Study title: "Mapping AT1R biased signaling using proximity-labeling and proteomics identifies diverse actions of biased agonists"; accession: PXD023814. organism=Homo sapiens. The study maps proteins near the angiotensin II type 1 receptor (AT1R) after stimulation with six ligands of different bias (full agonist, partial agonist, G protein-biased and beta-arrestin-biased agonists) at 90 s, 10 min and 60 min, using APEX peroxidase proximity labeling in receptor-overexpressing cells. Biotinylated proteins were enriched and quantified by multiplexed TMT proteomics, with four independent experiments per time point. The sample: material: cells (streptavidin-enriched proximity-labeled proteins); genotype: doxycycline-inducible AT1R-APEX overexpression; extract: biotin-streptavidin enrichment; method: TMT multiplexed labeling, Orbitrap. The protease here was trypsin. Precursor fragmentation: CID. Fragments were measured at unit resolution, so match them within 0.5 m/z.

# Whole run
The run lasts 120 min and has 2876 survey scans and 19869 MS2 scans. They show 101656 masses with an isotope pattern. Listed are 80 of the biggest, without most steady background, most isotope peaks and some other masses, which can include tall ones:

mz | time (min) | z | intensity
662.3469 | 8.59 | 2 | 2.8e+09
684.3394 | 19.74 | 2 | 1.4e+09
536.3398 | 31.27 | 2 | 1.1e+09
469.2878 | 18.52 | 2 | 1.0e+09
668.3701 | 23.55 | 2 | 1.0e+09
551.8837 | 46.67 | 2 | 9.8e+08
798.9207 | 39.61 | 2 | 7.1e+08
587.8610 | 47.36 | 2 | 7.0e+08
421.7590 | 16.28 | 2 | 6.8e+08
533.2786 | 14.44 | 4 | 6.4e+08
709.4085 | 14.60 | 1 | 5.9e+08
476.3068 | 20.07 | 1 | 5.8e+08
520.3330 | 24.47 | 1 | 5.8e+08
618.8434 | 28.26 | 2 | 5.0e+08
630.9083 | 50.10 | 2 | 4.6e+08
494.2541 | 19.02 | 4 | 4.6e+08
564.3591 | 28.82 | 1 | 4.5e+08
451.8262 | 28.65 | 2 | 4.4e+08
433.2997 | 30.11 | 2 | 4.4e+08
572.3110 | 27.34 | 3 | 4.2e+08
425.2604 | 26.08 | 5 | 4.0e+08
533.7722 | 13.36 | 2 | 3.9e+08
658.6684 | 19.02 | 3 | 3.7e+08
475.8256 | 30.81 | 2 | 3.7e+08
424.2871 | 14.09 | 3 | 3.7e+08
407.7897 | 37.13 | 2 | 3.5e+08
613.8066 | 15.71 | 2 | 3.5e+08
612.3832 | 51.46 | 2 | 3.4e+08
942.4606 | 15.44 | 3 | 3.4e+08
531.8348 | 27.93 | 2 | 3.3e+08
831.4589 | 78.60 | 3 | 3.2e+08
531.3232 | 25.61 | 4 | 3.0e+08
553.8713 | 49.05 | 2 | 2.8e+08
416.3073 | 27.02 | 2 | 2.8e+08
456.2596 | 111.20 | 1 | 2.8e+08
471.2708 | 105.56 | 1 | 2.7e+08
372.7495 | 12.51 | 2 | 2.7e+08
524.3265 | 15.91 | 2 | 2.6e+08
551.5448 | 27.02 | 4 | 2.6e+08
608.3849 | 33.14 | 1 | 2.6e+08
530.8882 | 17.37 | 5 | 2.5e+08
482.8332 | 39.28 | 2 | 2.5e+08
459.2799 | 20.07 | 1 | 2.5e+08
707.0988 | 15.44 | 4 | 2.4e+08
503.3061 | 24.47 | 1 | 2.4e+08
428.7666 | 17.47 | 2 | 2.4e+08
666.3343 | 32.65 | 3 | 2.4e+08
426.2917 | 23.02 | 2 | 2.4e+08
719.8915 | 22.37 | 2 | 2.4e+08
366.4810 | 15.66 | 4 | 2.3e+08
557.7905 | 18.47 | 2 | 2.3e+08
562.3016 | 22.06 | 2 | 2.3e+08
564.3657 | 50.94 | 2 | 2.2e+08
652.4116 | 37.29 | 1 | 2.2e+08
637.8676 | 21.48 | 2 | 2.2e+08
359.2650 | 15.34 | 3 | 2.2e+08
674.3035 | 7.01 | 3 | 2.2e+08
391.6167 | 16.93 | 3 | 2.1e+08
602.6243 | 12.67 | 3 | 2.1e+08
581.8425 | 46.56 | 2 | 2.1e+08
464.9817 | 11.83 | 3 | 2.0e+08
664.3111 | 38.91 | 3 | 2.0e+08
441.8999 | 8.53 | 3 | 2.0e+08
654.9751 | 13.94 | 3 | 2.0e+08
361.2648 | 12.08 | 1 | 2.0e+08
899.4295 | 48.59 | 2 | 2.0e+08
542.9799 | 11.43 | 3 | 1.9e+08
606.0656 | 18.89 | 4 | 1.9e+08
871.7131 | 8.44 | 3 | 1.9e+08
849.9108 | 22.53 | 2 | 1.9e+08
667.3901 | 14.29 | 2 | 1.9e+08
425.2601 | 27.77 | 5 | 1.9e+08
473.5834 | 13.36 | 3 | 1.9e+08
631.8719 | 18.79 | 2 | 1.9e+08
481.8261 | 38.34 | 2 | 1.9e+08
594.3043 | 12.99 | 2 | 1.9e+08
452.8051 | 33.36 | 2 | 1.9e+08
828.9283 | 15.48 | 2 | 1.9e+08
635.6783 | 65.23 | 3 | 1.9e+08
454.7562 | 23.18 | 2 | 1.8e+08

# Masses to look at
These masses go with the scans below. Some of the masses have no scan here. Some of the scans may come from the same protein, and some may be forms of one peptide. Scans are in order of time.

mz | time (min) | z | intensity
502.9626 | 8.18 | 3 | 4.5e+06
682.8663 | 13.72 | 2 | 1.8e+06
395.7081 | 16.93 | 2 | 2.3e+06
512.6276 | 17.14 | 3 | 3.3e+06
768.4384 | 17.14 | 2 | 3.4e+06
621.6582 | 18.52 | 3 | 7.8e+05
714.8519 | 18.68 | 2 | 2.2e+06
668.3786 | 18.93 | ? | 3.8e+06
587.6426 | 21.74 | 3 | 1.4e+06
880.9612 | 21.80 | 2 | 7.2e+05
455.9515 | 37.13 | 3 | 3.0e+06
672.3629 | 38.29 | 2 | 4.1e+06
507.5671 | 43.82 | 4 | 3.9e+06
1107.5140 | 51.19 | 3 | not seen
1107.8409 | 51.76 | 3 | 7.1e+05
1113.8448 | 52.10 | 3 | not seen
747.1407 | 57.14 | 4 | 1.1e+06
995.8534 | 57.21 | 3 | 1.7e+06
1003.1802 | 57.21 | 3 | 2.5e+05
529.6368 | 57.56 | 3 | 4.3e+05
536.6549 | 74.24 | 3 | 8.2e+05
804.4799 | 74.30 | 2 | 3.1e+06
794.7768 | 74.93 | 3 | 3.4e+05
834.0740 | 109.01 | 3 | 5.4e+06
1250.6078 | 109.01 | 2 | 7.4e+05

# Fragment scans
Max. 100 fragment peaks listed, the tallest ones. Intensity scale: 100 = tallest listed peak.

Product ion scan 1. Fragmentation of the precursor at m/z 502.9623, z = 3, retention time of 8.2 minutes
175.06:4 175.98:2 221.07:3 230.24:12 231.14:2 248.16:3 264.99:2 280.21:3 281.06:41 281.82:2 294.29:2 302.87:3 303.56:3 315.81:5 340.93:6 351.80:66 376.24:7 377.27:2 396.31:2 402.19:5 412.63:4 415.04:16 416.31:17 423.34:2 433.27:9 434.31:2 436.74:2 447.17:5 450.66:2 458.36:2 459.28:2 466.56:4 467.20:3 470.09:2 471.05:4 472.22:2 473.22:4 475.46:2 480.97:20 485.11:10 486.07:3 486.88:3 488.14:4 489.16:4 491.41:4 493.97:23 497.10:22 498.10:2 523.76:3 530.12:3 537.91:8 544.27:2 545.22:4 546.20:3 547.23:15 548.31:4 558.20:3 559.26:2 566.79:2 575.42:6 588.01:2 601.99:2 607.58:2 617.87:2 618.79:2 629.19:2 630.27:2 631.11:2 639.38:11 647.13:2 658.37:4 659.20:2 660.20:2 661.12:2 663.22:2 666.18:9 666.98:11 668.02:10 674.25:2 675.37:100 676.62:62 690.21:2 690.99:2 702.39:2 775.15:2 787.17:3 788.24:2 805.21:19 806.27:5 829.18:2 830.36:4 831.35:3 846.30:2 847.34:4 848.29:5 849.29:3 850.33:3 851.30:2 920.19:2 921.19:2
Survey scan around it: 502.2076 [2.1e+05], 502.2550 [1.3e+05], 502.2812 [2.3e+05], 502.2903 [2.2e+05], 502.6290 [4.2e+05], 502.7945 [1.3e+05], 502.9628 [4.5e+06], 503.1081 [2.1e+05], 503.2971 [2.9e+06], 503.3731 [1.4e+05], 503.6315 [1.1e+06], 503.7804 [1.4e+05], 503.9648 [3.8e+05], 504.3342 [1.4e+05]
Candidates, best first:
1) [+229.1629]-K[+229.1629]DEENGK[+229.1629], probability 99%
Fragment assignments:
b2++	351.80
y1	376.24
y1 isotope	377.27
b3++ or y2-NH3	416.31
y2	433.27
y2 isotope	434.31
b4++	480.97
parent-H2O+++	497.10
y3	547.23
y3 isotope	548.31
b2	702.39
y5	805.21
y5 isotope	806.27

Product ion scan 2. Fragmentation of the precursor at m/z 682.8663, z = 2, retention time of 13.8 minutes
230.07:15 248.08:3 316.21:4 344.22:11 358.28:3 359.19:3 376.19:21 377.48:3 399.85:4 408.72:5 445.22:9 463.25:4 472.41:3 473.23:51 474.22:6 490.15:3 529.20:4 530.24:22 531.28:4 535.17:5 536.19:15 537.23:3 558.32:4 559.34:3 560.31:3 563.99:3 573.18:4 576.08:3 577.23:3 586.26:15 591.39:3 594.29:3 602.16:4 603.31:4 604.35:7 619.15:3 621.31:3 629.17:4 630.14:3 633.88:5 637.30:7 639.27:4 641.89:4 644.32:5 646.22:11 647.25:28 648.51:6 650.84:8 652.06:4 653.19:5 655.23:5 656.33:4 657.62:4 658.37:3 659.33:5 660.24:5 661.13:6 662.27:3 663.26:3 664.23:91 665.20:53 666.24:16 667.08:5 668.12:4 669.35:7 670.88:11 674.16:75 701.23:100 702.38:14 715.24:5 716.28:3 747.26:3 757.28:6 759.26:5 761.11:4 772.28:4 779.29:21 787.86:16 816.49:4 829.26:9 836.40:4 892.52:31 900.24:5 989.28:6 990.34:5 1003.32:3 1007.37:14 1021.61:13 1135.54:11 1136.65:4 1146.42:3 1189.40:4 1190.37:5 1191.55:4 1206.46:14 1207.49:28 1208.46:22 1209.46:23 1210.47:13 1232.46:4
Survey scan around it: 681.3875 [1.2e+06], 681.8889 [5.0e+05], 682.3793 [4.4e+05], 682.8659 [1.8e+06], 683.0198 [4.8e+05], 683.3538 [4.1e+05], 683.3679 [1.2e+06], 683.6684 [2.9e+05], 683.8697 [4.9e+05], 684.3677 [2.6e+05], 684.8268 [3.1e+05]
Candidates, best first:
1) [+229.1629]-NELDQC[+57.0215]K[+229.1629], probability 99%
Fragment assignments:
a1	316.21
b1	344.22
y1-H2O	358.28
y1	376.19
a2	445.22
b2	473.23
b2 isotope	474.22
y2	536.19
y2 isotope	537.23
a3	558.32
b3	586.26
y3-H2O	646.22
y3-NH3	647.25
y3	664.23
parent-H2O++	674.16
b4	701.23
b4 isotope	702.38
y4	779.29
b5	829.26
y5	892.52
b6	989.28
y6	1021.61

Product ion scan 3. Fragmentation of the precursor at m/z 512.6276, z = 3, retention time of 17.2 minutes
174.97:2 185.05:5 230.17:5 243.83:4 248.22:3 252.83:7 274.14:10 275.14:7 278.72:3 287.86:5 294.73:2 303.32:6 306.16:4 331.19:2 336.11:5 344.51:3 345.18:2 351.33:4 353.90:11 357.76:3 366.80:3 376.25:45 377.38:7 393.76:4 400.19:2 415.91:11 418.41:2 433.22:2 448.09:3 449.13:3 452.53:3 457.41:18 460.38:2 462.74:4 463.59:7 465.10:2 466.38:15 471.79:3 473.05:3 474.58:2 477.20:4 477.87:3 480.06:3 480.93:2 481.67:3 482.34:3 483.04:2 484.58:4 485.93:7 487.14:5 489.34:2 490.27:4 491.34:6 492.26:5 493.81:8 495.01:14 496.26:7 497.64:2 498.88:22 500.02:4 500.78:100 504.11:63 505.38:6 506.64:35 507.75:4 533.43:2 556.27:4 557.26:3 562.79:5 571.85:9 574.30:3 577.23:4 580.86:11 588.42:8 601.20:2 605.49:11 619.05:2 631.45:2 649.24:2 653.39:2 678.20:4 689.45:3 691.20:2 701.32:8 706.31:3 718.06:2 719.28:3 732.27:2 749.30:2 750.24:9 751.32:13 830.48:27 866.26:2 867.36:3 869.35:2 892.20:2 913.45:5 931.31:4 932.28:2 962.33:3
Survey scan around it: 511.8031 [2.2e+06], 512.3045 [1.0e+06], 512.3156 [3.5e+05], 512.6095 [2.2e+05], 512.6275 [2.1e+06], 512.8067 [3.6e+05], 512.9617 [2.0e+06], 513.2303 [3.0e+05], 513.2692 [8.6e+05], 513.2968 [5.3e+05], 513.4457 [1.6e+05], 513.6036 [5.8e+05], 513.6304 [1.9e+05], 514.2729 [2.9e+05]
Candidates, best first:
1) [+229.1629]-TQELETTQK[+229.1629], probability 99%
Fragment assignments:
b1	331.19
y4++	353.90
y1	376.25
y1 isotope	377.38
b5++	415.91
b6-H2O++	457.41
y2	504.11
parent-H2O+++	506.64
b8-H2O++	571.85
b8++	580.86
b3	588.42
y3	605.49
b4	701.32
b5	830.48

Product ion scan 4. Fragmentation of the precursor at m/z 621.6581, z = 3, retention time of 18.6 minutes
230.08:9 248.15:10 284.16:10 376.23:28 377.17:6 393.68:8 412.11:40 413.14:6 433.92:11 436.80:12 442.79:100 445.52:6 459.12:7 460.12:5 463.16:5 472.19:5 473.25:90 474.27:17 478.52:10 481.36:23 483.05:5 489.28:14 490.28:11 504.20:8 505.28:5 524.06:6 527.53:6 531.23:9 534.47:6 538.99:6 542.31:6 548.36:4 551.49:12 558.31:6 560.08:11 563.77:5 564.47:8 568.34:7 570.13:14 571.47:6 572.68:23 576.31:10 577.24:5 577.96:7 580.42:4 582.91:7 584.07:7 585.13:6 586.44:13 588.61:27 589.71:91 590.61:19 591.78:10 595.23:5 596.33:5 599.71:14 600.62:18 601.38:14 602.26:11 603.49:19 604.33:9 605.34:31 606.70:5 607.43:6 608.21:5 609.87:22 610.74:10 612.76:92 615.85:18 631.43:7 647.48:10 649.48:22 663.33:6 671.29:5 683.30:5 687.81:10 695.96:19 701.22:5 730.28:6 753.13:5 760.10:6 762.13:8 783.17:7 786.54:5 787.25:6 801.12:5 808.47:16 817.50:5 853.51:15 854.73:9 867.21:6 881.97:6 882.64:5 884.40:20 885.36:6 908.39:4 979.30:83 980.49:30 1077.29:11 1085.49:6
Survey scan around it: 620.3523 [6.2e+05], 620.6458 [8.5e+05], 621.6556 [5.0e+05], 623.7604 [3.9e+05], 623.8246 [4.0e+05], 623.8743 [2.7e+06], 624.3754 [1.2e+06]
Candidates, best first:
1) [+229.1629]-METETSAPGEQPK[+229.1629], probability 99%
Fragment assignments:
y1	376.23
y1 isotope	377.17
y6++	442.79
b2-H2O	472.19
y2	473.25
y2 isotope	474.27
y7++	478.52
b7-H2O++	481.36
y9++	572.68
parent-H2O+++	615.85
b11++	695.96
y4	730.28
y5	787.25
y6	884.40
y6 isotope	885.36
b6	908.39
b7	979.30
b7 isotope	980.49

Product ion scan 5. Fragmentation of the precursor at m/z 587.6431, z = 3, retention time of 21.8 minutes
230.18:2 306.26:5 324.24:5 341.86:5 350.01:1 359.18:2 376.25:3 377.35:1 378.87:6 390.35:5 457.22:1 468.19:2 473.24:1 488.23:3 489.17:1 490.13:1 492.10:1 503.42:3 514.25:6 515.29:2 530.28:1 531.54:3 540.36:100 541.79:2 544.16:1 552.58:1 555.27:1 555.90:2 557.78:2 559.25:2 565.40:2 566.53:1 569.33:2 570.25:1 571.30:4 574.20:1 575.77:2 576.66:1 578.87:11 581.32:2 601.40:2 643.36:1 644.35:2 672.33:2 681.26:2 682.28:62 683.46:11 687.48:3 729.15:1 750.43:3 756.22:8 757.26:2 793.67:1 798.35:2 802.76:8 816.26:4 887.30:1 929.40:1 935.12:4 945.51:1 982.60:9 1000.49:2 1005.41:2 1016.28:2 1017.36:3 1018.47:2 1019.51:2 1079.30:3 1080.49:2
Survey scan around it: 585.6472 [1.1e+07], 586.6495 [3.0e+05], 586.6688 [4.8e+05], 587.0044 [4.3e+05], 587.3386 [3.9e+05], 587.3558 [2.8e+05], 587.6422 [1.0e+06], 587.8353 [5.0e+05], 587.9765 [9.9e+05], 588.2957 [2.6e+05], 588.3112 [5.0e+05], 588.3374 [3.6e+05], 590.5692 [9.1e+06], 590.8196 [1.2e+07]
Candidates, best first:
1) [+229.1629]-GLGGPAPPEPDSGPQR, probability 99%
Fragment assignments:
b9++	503.42
b4	514.25
b4 isotope	515.29
y10++	540.36
y11++	575.77
b6	682.28
b6 isotope	683.46
y7	756.22
y7 isotope	757.26
y9	982.60
y10	1079.30
y10 isotope	1080.49

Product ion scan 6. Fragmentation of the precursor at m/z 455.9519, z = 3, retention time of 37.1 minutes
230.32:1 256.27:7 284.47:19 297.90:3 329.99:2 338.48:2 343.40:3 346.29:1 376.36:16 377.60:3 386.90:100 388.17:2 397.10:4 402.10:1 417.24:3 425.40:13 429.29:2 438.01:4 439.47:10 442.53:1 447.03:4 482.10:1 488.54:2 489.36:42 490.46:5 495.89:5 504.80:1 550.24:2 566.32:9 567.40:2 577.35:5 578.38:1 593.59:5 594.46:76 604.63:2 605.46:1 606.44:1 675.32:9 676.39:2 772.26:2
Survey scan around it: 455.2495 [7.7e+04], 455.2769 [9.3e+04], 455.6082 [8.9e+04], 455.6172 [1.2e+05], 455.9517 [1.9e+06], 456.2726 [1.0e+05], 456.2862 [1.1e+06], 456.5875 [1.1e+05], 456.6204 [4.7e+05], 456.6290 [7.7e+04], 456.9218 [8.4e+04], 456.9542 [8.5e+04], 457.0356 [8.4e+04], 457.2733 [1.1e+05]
Candidates, best first:
1) [+229.1629]-LNHPWLK[+229.1629], probability 98%
Fragment assignments:
b3++	297.90
b1	343.40
y1	376.36
y4++	386.90
b5++	439.47
y2	489.36
y2 isotope	490.46
b6++	495.89
a3	566.32
b3-NH3	577.35
b3-NH3 isotope	578.38
b3	594.46
y3	675.32
y3 isotope	676.39

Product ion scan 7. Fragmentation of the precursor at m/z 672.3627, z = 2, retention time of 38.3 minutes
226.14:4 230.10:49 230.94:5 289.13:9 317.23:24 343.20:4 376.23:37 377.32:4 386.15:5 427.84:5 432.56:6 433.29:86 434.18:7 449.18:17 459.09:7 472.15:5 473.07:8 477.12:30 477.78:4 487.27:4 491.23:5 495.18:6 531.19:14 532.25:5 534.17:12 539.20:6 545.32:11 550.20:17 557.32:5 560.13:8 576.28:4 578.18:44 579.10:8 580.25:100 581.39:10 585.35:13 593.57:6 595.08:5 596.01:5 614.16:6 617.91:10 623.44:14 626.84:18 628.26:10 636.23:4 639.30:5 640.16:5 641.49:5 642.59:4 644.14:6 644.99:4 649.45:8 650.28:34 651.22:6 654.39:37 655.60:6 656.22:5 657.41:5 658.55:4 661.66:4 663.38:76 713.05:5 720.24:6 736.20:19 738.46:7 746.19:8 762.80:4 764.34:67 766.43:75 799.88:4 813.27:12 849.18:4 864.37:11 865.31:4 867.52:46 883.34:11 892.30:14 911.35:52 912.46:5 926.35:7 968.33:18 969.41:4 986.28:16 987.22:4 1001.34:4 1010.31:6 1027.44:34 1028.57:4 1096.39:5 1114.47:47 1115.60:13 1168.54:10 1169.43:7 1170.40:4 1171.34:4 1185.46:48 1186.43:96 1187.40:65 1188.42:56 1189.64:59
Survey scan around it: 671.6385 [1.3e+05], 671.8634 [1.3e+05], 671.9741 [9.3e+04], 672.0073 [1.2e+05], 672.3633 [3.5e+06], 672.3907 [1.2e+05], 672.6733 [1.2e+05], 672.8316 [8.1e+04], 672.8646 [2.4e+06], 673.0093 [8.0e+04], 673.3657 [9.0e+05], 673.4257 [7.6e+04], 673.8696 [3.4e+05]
Candidates, best first:
1) [+229.1629]-SC[+57.0215]TWFGK[+229.1629], probability 99%
Fragment assignments:
a1	289.13
b1	317.23
y1	376.23
y1 isotope	377.32
y2	433.29
a2	449.18
b2-H2O	459.09
b2	477.12
a3	550.20
b3-H2O	560.13
b3	578.18
b3 isotope	579.10
y3	580.25
y3 isotope	581.39
parent-H2O++	663.38
b4-H2O	746.19
b4	764.34
y4	766.43
y5	867.52
a5	883.34
b5	911.35
b5 isotope	912.46
b6	968.33
b6 isotope	969.41
y6	1027.44
y6 isotope	1028.57

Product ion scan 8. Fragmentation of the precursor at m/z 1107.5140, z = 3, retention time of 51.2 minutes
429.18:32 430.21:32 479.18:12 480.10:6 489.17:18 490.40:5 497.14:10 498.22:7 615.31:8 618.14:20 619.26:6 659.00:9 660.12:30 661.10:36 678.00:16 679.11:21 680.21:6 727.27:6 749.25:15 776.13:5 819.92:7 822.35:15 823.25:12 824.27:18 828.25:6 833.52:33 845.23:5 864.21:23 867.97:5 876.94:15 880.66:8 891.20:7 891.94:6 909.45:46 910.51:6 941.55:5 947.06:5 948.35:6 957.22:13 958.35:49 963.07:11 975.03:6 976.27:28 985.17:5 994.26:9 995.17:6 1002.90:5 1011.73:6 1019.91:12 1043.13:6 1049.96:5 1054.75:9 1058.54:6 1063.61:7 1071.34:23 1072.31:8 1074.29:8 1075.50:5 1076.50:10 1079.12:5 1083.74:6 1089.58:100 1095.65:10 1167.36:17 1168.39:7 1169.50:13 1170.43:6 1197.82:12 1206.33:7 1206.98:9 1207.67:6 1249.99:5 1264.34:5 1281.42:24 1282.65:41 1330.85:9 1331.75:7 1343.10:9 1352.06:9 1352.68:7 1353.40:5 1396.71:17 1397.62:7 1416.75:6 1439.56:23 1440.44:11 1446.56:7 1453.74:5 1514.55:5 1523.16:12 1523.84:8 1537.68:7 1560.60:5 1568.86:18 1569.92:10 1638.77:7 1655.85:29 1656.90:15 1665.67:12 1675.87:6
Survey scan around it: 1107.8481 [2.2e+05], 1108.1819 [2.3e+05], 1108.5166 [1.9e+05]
Candidates, best first:
1) [+229.1629]-VTPPPTSPYLNGDSPESANGDMDMENVTR, probability 99%
Fragment assignments:
y4	489.17
y5	618.14
y5 isotope	619.26
y6	749.25
b6	822.35
y15-H2O++	824.27
y15++	833.52
y7	864.21
y16++ or b15++	876.94
b7	909.45
b7 isotope	910.51
b16++	941.55
y18++	963.07
b17++	985.17
y19++	1019.91
y20++	1076.50
y10	1167.36
y10 isotope	1168.39
b9	1169.50
b9 isotope	1170.43
y22++	1206.98
y23++	1249.99
y11	1281.42
b10	1282.65
b24-H2O++	1343.10
b24++	1352.06
b11	1396.71
b25++	1416.75
y13	1439.56
y13 isotope	1440.44
b12	1453.74
b27++	1523.16
b13	1568.86
b13 isotope	1569.92
b14-NH3	1638.77
b14	1655.85
b14 isotope	1656.90
y15	1665.67

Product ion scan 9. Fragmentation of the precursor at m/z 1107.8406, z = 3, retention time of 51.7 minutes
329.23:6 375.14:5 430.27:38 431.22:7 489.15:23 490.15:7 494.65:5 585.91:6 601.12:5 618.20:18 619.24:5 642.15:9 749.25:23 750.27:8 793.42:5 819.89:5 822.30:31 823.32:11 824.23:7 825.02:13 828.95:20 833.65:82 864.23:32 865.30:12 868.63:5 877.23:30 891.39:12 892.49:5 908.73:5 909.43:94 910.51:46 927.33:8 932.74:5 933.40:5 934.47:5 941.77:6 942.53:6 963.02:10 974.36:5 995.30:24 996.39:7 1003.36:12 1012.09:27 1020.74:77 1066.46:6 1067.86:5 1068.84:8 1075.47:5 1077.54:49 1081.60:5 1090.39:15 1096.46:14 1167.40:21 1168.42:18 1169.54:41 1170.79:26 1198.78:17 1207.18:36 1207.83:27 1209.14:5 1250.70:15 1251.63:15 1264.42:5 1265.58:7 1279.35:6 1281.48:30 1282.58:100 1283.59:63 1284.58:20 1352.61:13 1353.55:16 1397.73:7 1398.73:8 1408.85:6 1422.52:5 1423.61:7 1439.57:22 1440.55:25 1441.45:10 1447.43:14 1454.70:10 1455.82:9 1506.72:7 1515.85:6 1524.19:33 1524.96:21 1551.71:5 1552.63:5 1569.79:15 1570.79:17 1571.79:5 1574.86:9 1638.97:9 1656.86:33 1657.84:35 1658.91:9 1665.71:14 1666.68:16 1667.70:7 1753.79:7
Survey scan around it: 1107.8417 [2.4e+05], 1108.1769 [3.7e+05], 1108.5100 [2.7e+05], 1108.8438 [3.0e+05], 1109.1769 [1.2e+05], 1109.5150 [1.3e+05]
Candidates, best first:
1) [+229.1629]-VTPPPTSPYLN[+0.9840]GDSPESANGDMDMENVTR, probability 50%
2) [+229.1629]-VTPPPTSPYLNGDSPESAN[+0.9840]GDMDMENVTR, probability 5%
Positional isomers that this scan does not fully resolve.
Fragment assignments, taking the likeliest candidate:
b1	329.23
b2	430.27
b2 isotope	431.22
y4	489.15
y4 isotope	490.15
y5-NH3	601.12
y5	618.20
y5 isotope	619.24
y6	749.25
y6 isotope	750.27
b14-H2O++	819.89
b6	822.30
b6 isotope	823.32
b14++	828.95
y15++	833.65
y7	864.23
y7 isotope	865.30
y16++ or b15++	877.23
b7-H2O	891.39
b7-H2O isotope	892.49
b7	909.43
b7 isotope	910.51
y18++	963.02
y8	995.30
y8 isotope	996.39
b18-H2O++ or y19-NH3++	1012.09
y19++ or b18++	1020.74
y20-H2O++	1067.86
y10	1167.40
y10 isotope	1168.42
b9	1169.54
y22++	1207.18
y23++	1250.70
y11	1281.48
b10	1282.58
b10 isotope	1283.59
y12 or b24++	1352.61
b11	1397.73
y13-NH3	1422.52
y13	1439.57
b12	1454.70
b12 isotope	1455.82
b13-H2O	1551.71
b13-NH3	1552.63
b13	1569.79
b13 isotope	1570.79
b14	1656.86
b14 isotope	1657.84
y15	1665.71
y15 isotope	1666.68
b15	1753.79

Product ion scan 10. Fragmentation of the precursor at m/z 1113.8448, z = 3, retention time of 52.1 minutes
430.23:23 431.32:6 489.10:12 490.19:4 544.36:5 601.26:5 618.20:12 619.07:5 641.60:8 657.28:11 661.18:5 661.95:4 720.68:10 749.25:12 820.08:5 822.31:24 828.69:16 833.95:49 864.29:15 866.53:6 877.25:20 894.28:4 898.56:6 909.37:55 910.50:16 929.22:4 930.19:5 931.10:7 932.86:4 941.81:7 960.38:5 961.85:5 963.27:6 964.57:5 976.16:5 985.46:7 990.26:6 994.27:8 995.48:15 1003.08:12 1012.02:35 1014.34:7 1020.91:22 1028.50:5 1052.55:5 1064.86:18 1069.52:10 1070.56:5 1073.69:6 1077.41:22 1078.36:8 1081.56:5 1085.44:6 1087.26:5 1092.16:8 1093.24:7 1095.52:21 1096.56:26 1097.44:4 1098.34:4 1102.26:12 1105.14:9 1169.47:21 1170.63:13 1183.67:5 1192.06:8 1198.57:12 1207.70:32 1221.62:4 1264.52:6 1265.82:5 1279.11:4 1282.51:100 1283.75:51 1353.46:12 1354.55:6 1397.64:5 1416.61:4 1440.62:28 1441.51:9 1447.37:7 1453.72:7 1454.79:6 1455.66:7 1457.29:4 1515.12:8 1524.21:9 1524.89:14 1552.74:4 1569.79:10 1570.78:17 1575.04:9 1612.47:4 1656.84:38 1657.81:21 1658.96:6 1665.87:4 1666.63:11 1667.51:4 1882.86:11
Candidates, best first:
1) [+229.1629]-VTPPPTSPYLN[+0.9840]GDSPESANGDM[+15.9949]DMENVTR with an M+2 precursor, probability 90%
Fragment assignments:
b2	430.23
b2 isotope	431.32
y4	489.10
y4 isotope	490.19
y5	618.20
y5 isotope	619.07
y6	749.25
b6	822.31
b14++	828.69
y7	864.29
b15++	877.25
b7	909.37
b7 isotope	910.50
b16++	941.81
b17++	985.46
y8-NH3	994.27
b18-H2O++	1012.02
b18++	1020.91
y19++	1028.50
b9	1169.47
b9 isotope	1170.63
b10-H2O	1264.52
b10	1282.51
b11	1397.64
b13	1569.79
b14	1656.84
b14 isotope	1657.81
b16	1882.86

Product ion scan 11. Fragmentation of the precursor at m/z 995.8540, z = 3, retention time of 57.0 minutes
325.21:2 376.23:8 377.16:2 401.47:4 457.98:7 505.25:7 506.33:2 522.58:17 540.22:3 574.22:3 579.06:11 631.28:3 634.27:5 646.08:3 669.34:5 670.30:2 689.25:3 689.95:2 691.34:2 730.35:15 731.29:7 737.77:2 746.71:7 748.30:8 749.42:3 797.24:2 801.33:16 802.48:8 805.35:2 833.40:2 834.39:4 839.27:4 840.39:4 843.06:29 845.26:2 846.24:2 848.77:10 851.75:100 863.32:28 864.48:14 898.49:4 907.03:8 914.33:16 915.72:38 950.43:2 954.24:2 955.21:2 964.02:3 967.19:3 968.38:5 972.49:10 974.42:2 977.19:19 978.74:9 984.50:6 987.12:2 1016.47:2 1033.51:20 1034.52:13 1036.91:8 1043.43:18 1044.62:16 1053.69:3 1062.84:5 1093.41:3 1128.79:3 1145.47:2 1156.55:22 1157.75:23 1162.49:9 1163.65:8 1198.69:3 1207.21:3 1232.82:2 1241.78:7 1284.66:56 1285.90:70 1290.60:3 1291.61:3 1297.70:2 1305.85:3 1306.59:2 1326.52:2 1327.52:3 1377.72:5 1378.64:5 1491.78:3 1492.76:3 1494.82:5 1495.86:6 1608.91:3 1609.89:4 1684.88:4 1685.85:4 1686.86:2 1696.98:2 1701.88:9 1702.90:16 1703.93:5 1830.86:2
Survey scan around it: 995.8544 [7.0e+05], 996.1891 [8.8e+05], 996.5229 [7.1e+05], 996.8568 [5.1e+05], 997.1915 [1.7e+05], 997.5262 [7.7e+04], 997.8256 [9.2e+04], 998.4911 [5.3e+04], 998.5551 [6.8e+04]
Candidates, best first:
1) [+229.1629]-TQDGVALEIQPLNSQEGIDNEEK[+229.1629], probability 99%
Fragment assignments:
y1	376.23
y1 isotope	377.16
y2	505.25
y2 isotope	506.33
b3	574.22
b4	631.28
y3	634.27
y10++	689.25
b11++	691.34
b5	730.35
y4	748.30
y4 isotope	749.42
b6	801.33
b6 isotope	802.48
y5-H2O	845.26
b14++	848.77
y13++	851.75
y5	863.32
y5 isotope	864.48
b7	914.33
y14++	915.72
y15++	972.49
b16++	977.19
y7	1033.51
y7 isotope	1034.52
y16++	1036.91
b8	1043.43
b9	1156.55
y8	1162.49
b10	1284.66
y9	1290.60
y9 isotope	1291.61
y10	1377.72
y10 isotope	1378.64
b12	1494.82
b13	1608.91
y13	1701.88

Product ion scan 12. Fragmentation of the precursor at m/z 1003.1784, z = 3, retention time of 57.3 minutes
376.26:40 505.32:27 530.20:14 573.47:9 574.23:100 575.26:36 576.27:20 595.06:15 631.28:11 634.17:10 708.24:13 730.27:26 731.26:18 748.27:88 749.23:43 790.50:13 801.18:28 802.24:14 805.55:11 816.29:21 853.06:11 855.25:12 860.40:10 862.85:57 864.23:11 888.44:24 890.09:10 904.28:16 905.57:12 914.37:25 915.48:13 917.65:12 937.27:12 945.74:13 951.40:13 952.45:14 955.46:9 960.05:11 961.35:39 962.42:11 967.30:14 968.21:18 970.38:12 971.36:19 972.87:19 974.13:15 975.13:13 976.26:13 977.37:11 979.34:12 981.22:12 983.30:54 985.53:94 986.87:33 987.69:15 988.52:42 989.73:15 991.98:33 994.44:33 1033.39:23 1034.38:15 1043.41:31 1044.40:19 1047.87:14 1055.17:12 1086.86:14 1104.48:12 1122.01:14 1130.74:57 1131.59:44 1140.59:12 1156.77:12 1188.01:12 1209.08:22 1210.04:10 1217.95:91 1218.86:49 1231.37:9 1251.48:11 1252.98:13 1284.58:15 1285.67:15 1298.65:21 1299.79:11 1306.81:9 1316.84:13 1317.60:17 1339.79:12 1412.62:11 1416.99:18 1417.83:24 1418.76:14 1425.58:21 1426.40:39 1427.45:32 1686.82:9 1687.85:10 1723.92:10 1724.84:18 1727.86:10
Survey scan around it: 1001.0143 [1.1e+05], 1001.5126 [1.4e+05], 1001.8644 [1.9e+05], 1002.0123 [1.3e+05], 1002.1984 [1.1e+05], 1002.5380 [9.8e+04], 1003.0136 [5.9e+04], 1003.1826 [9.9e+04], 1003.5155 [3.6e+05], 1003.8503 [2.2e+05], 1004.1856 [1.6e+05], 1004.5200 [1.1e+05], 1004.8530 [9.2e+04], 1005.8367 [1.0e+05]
Compared with scan 11, the neutral mass is about 21.97 Da heavier. Recurring here: that scan's b7, b8, b10, y1, y2, y3, y4 and y7. Shifted by that mass, divided by the ion's charge: that scan's y13++ to 862.85, y15++ to 983.30, y16++ to 1047.87.
Candidates, best first:
1) [+229.1629]-TQDGVALEIQPLNSQEGIDNEEK[+229.1629] with a sodium ion in place of a proton (+21.982 Da); the site is not settled, probability 90%
Fragment assignments:
y1	376.26
y2	505.32
b3	574.23
b3 isotope	575.26
b4	631.28
y3	634.17
b5	730.27
y4	748.27
y4 isotope	749.23
y13++	862.85
b7	914.37
b7 isotope	915.48
y15++	983.30
y7	1033.39
y7 isotope	1034.38
b8	1043.41
b8 isotope	1044.40
y16++	1047.87
y17++	1104.48
b19++	1130.74
b20++	1188.01
y20++	1217.95
b10	1284.58

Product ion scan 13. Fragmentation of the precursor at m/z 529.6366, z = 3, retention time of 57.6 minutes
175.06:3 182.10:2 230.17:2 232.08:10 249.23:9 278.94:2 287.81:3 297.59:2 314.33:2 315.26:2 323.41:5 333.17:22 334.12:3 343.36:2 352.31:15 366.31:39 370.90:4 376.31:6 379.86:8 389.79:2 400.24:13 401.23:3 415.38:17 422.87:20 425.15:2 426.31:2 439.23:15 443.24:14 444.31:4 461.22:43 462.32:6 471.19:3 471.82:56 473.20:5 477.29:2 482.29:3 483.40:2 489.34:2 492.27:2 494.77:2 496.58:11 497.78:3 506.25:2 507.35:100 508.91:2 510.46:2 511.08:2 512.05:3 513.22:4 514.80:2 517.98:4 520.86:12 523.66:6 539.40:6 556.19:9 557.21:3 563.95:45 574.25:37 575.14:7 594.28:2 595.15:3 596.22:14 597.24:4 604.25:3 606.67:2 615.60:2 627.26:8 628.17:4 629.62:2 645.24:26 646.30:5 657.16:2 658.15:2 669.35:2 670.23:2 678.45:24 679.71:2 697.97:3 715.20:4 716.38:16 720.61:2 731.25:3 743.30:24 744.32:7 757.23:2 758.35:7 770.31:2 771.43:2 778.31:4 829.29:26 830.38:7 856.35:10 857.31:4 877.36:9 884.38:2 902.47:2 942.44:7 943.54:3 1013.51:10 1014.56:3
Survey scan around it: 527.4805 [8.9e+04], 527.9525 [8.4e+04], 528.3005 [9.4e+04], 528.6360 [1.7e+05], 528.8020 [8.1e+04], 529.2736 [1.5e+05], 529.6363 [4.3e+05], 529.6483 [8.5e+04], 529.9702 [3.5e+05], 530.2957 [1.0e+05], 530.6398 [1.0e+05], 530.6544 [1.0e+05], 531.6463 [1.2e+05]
Candidates, best first:
1) [+229.1629]-VEEELLALQTGR, probability 99%
Fragment assignments:
y1	175.06
y2	232.08
y3	333.17
y7++	379.86
b5++	415.38
y4-H2O	443.24
y4-H2O isotope	444.31
y4	461.22
y4 isotope	462.32
b6++	471.82
b7++	507.35
y5-H2O or y10-H2O++	556.19
b8++	563.95
y5	574.25
y5 isotope	575.14
y6	645.24
y6 isotope	646.30
b10++	678.45
b4	716.38
y7	758.35
b5	829.29
b5 isotope	830.38
b6	942.44
b6 isotope	943.54
b7	1013.51
b7 isotope	1014.56

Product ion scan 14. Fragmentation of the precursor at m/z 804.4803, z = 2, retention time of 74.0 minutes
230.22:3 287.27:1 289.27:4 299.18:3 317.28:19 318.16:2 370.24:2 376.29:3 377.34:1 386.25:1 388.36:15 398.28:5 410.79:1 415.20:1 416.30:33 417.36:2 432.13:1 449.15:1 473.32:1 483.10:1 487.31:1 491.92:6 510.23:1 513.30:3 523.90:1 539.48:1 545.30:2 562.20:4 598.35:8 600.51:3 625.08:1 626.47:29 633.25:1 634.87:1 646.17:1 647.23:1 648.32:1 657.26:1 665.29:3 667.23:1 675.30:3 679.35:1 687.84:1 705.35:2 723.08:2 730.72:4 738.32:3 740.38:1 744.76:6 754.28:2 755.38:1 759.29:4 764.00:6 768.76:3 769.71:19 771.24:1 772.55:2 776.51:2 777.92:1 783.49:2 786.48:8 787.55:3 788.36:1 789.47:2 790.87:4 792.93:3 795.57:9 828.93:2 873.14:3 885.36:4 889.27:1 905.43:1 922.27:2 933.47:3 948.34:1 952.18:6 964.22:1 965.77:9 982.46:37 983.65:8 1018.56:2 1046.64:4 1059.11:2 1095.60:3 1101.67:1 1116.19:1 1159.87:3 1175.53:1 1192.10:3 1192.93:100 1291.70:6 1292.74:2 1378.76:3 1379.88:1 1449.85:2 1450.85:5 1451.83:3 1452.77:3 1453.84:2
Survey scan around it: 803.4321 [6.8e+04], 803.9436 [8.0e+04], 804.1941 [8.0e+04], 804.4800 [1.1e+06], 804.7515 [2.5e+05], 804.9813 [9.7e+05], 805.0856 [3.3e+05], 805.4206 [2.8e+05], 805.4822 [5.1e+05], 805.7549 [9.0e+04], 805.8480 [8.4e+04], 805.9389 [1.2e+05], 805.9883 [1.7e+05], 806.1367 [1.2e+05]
Candidates, best first:
1) [+229.1629]-SVPLPPLILNC[+57.0215]R, probability 99%
Fragment assignments:
a1	289.27
b1	317.28
a2	388.36
b2-H2O	398.28
b2	416.30
b2 isotope	417.36
y8++	491.92
b3	513.30
y4	562.20
a4	598.35
b4	626.47
y5	675.30
parent-H2O++	795.57
y7	885.36
b7	933.47
y8	982.46
y8 isotope	983.65
b8	1046.64
y9	1095.60
b9	1159.87
y10	1192.93
y11	1291.70
y11 isotope	1292.74

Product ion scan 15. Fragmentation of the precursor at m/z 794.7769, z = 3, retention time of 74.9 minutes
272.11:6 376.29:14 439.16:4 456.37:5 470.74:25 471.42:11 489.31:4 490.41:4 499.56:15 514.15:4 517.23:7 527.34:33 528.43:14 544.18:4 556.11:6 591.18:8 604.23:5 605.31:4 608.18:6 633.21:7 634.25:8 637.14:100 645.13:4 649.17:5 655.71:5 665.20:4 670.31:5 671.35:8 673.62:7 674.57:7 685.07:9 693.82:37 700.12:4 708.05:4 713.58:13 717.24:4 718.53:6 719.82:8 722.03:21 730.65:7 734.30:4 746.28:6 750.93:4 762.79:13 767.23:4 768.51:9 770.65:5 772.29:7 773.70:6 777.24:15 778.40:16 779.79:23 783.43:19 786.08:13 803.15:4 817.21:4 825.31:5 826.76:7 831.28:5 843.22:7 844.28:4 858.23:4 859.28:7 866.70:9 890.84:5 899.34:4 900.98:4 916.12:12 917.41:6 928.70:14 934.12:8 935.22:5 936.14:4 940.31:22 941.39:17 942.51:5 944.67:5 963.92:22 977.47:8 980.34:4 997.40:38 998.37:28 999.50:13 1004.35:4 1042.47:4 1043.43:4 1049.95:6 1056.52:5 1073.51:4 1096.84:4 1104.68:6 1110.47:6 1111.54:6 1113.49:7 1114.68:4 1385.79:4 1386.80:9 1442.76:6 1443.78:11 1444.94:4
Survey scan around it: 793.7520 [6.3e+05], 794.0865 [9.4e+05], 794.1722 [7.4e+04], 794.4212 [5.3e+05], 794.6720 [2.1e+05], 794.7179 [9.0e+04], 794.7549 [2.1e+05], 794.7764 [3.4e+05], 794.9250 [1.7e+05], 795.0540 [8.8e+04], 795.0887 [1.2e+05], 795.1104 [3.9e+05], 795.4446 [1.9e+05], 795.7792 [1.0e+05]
Candidates, best first:
1) [+229.1629]-LLAPPGPPNWLGPPTQSGTPR, probability 99%
Fragment assignments:
y2	272.11
b2	456.37
y9++	470.74
y10++	499.56
y5	517.23
b3	527.34
b3 isotope	528.43
b10++	637.14
y6	645.13
b11++	693.82
b12++	722.03
y7	746.28
b6	778.40
y8-H2O	825.31
y8	843.22
y8 isotope	844.28
y18++	928.70
y9	940.31
y19++	963.92
y10	997.40
y10 isotope	998.37
y11	1110.47
y11 isotope	1111.54
b11	1385.79
b12	1442.76

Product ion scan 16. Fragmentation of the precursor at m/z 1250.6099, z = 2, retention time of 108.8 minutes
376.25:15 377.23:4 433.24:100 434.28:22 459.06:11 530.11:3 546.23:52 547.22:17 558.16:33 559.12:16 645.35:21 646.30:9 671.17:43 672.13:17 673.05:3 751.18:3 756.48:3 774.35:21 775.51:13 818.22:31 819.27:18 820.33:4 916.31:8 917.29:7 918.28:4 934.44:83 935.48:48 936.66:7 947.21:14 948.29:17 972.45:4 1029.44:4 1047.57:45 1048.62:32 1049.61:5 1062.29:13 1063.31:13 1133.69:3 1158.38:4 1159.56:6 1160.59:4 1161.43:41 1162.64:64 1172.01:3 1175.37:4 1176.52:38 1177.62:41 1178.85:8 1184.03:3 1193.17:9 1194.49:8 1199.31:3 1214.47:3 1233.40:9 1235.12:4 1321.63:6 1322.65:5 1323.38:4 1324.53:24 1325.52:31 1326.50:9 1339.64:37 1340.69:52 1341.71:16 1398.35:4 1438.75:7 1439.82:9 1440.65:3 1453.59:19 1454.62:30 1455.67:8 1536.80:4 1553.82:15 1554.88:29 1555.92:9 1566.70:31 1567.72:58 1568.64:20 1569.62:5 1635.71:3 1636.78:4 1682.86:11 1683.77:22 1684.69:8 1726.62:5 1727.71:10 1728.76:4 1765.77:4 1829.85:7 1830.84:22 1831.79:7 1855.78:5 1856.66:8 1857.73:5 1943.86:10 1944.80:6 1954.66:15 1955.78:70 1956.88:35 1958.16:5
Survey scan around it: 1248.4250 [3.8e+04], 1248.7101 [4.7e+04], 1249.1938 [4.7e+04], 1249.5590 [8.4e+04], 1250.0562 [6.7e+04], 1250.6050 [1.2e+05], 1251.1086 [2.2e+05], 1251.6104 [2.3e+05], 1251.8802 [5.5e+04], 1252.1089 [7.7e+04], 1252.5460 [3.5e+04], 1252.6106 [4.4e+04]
Candidates, best first:
1) [+42.0106]-ADDDVLFEDVYELC[+57.0215]EVIGK[+229.1629], probability 99%
Fragment assignments:
y1	376.25
y1 isotope	377.23
y2	433.24
y2 isotope	434.28
b4	459.06
a5	530.11
y3	546.23
y3 isotope	547.22
b5	558.16
b5 isotope	559.12
y4	645.35
y4 isotope	646.30
b6	671.17
b6 isotope	672.13
y5-H2O	756.48
y5	774.35
y5 isotope	775.51
b7	818.22
b7 isotope	819.27
y6	934.44
y6 isotope	935.48
b8	947.21
y7-H2O	1029.44
y7	1047.57
y7 isotope	1048.62
b9	1062.29
y8-NH3	1159.56
y8-NH3 isotope	1160.59
b10	1161.43
y8	1176.52
y18++	1194.49
y9-H2O	1321.63
b11	1324.53
y9	1339.64
y10	1438.75
b12	1453.59
y11-NH3	1536.80
y11	1553.82
b13	1566.70
y12	1682.86
b14	1726.62
y13	1829.85
b15	1855.78
b16	1954.66

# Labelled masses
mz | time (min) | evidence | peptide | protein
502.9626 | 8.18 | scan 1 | [+229.1629]-K[+229.1629]DEENGK[+229.1629] | CASK
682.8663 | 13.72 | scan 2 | [+229.1629]-NELDQC[+57.0215]K[+229.1629] | KIF11
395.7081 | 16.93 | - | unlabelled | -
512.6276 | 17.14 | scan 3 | [+229.1629]-TQELETTQK[+229.1629] | KIF11
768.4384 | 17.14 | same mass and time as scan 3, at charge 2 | [+229.1629]-TQELETTQK[+229.1629] | KIF11
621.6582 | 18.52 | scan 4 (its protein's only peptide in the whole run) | [+229.1629]-METETSAPGEQPK[+229.1629] | SLC4A4 (rests on one peptide)
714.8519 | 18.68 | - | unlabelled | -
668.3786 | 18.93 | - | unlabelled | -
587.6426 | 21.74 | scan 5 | [+229.1629]-GLGGPAPPEPDSGPQR | CNNM2
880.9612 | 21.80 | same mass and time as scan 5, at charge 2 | [+229.1629]-GLGGPAPPEPDSGPQR | CNNM2
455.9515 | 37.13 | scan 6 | [+229.1629]-LNHPWLK[+229.1629] | CASK
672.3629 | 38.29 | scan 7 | [+229.1629]-SC[+57.0215]TWFGK[+229.1629] | CASK
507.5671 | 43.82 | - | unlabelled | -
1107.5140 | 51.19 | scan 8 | [+229.1629]-VTPPPTSPYLNGDSPESANGDMDMENVTR | CASK
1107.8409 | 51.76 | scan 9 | [+229.1629]-VTPPPTSPYLN[+0.9840]GDSPESANGDMDMENVTR (only a guess) | CASK, if the peptide is right
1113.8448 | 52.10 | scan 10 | [+229.1629]-VTPPPTSPYLN[+0.9840]GDSPESANGDM[+15.9949]DMENVTR with an M+2 precursor | CASK
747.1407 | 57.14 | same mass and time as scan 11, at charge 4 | [+229.1629]-TQDGVALEIQPLNSQEGIDNEEK[+229.1629] | ATP2B4
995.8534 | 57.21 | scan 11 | [+229.1629]-TQDGVALEIQPLNSQEGIDNEEK[+229.1629] | ATP2B4
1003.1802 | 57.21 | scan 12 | [+229.1629]-TQDGVALEIQPLNSQEGIDNEEK[+229.1629] plus a sodium ion in place of a proton (+21.982 Da), site not determined | ATP2B4
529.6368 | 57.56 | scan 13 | [+229.1629]-VEEELLALQTGR | TAOK2
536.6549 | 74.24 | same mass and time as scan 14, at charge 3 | [+229.1629]-SVPLPPLILNC[+57.0215]R | MFAP3
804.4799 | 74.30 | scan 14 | [+229.1629]-SVPLPPLILNC[+57.0215]R | MFAP3
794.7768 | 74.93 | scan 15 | [+229.1629]-LLAPPGPPNWLGPPTQSGTPR | TAOK2
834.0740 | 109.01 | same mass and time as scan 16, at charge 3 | [+42.0106]-ADDDVLFEDVYELC[+57.0215]EVIGK[+229.1629] | CASK
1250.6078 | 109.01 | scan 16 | [+42.0106]-ADDDVLFEDVYELC[+57.0215]EVIGK[+229.1629] | CASK

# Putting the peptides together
- Scans 1, 6, 7, 8, 10 and 16: 5 peptides of Peripheral plasma membrane protein CASK (CASK, O14936). These scans cover residues 2-20, 271-277, 459-487, 697-703 and 780-786 of its 926 residues. Scan 9 may belong here too.
- Scans 2 and 3: 2 peptides of Kinesin-like protein KIF11 (KIF11, P52732). These scans cover residues 445-451 and 458-466 of its 1056 residues.
- Scans 13 and 15: 2 peptides of Isoform 2 of Serine/threonine-protein kinase TAO2 (TAOK2, Q9UL54-2). These scans cover residues 877-888 and 972-992 of its 1049 residues.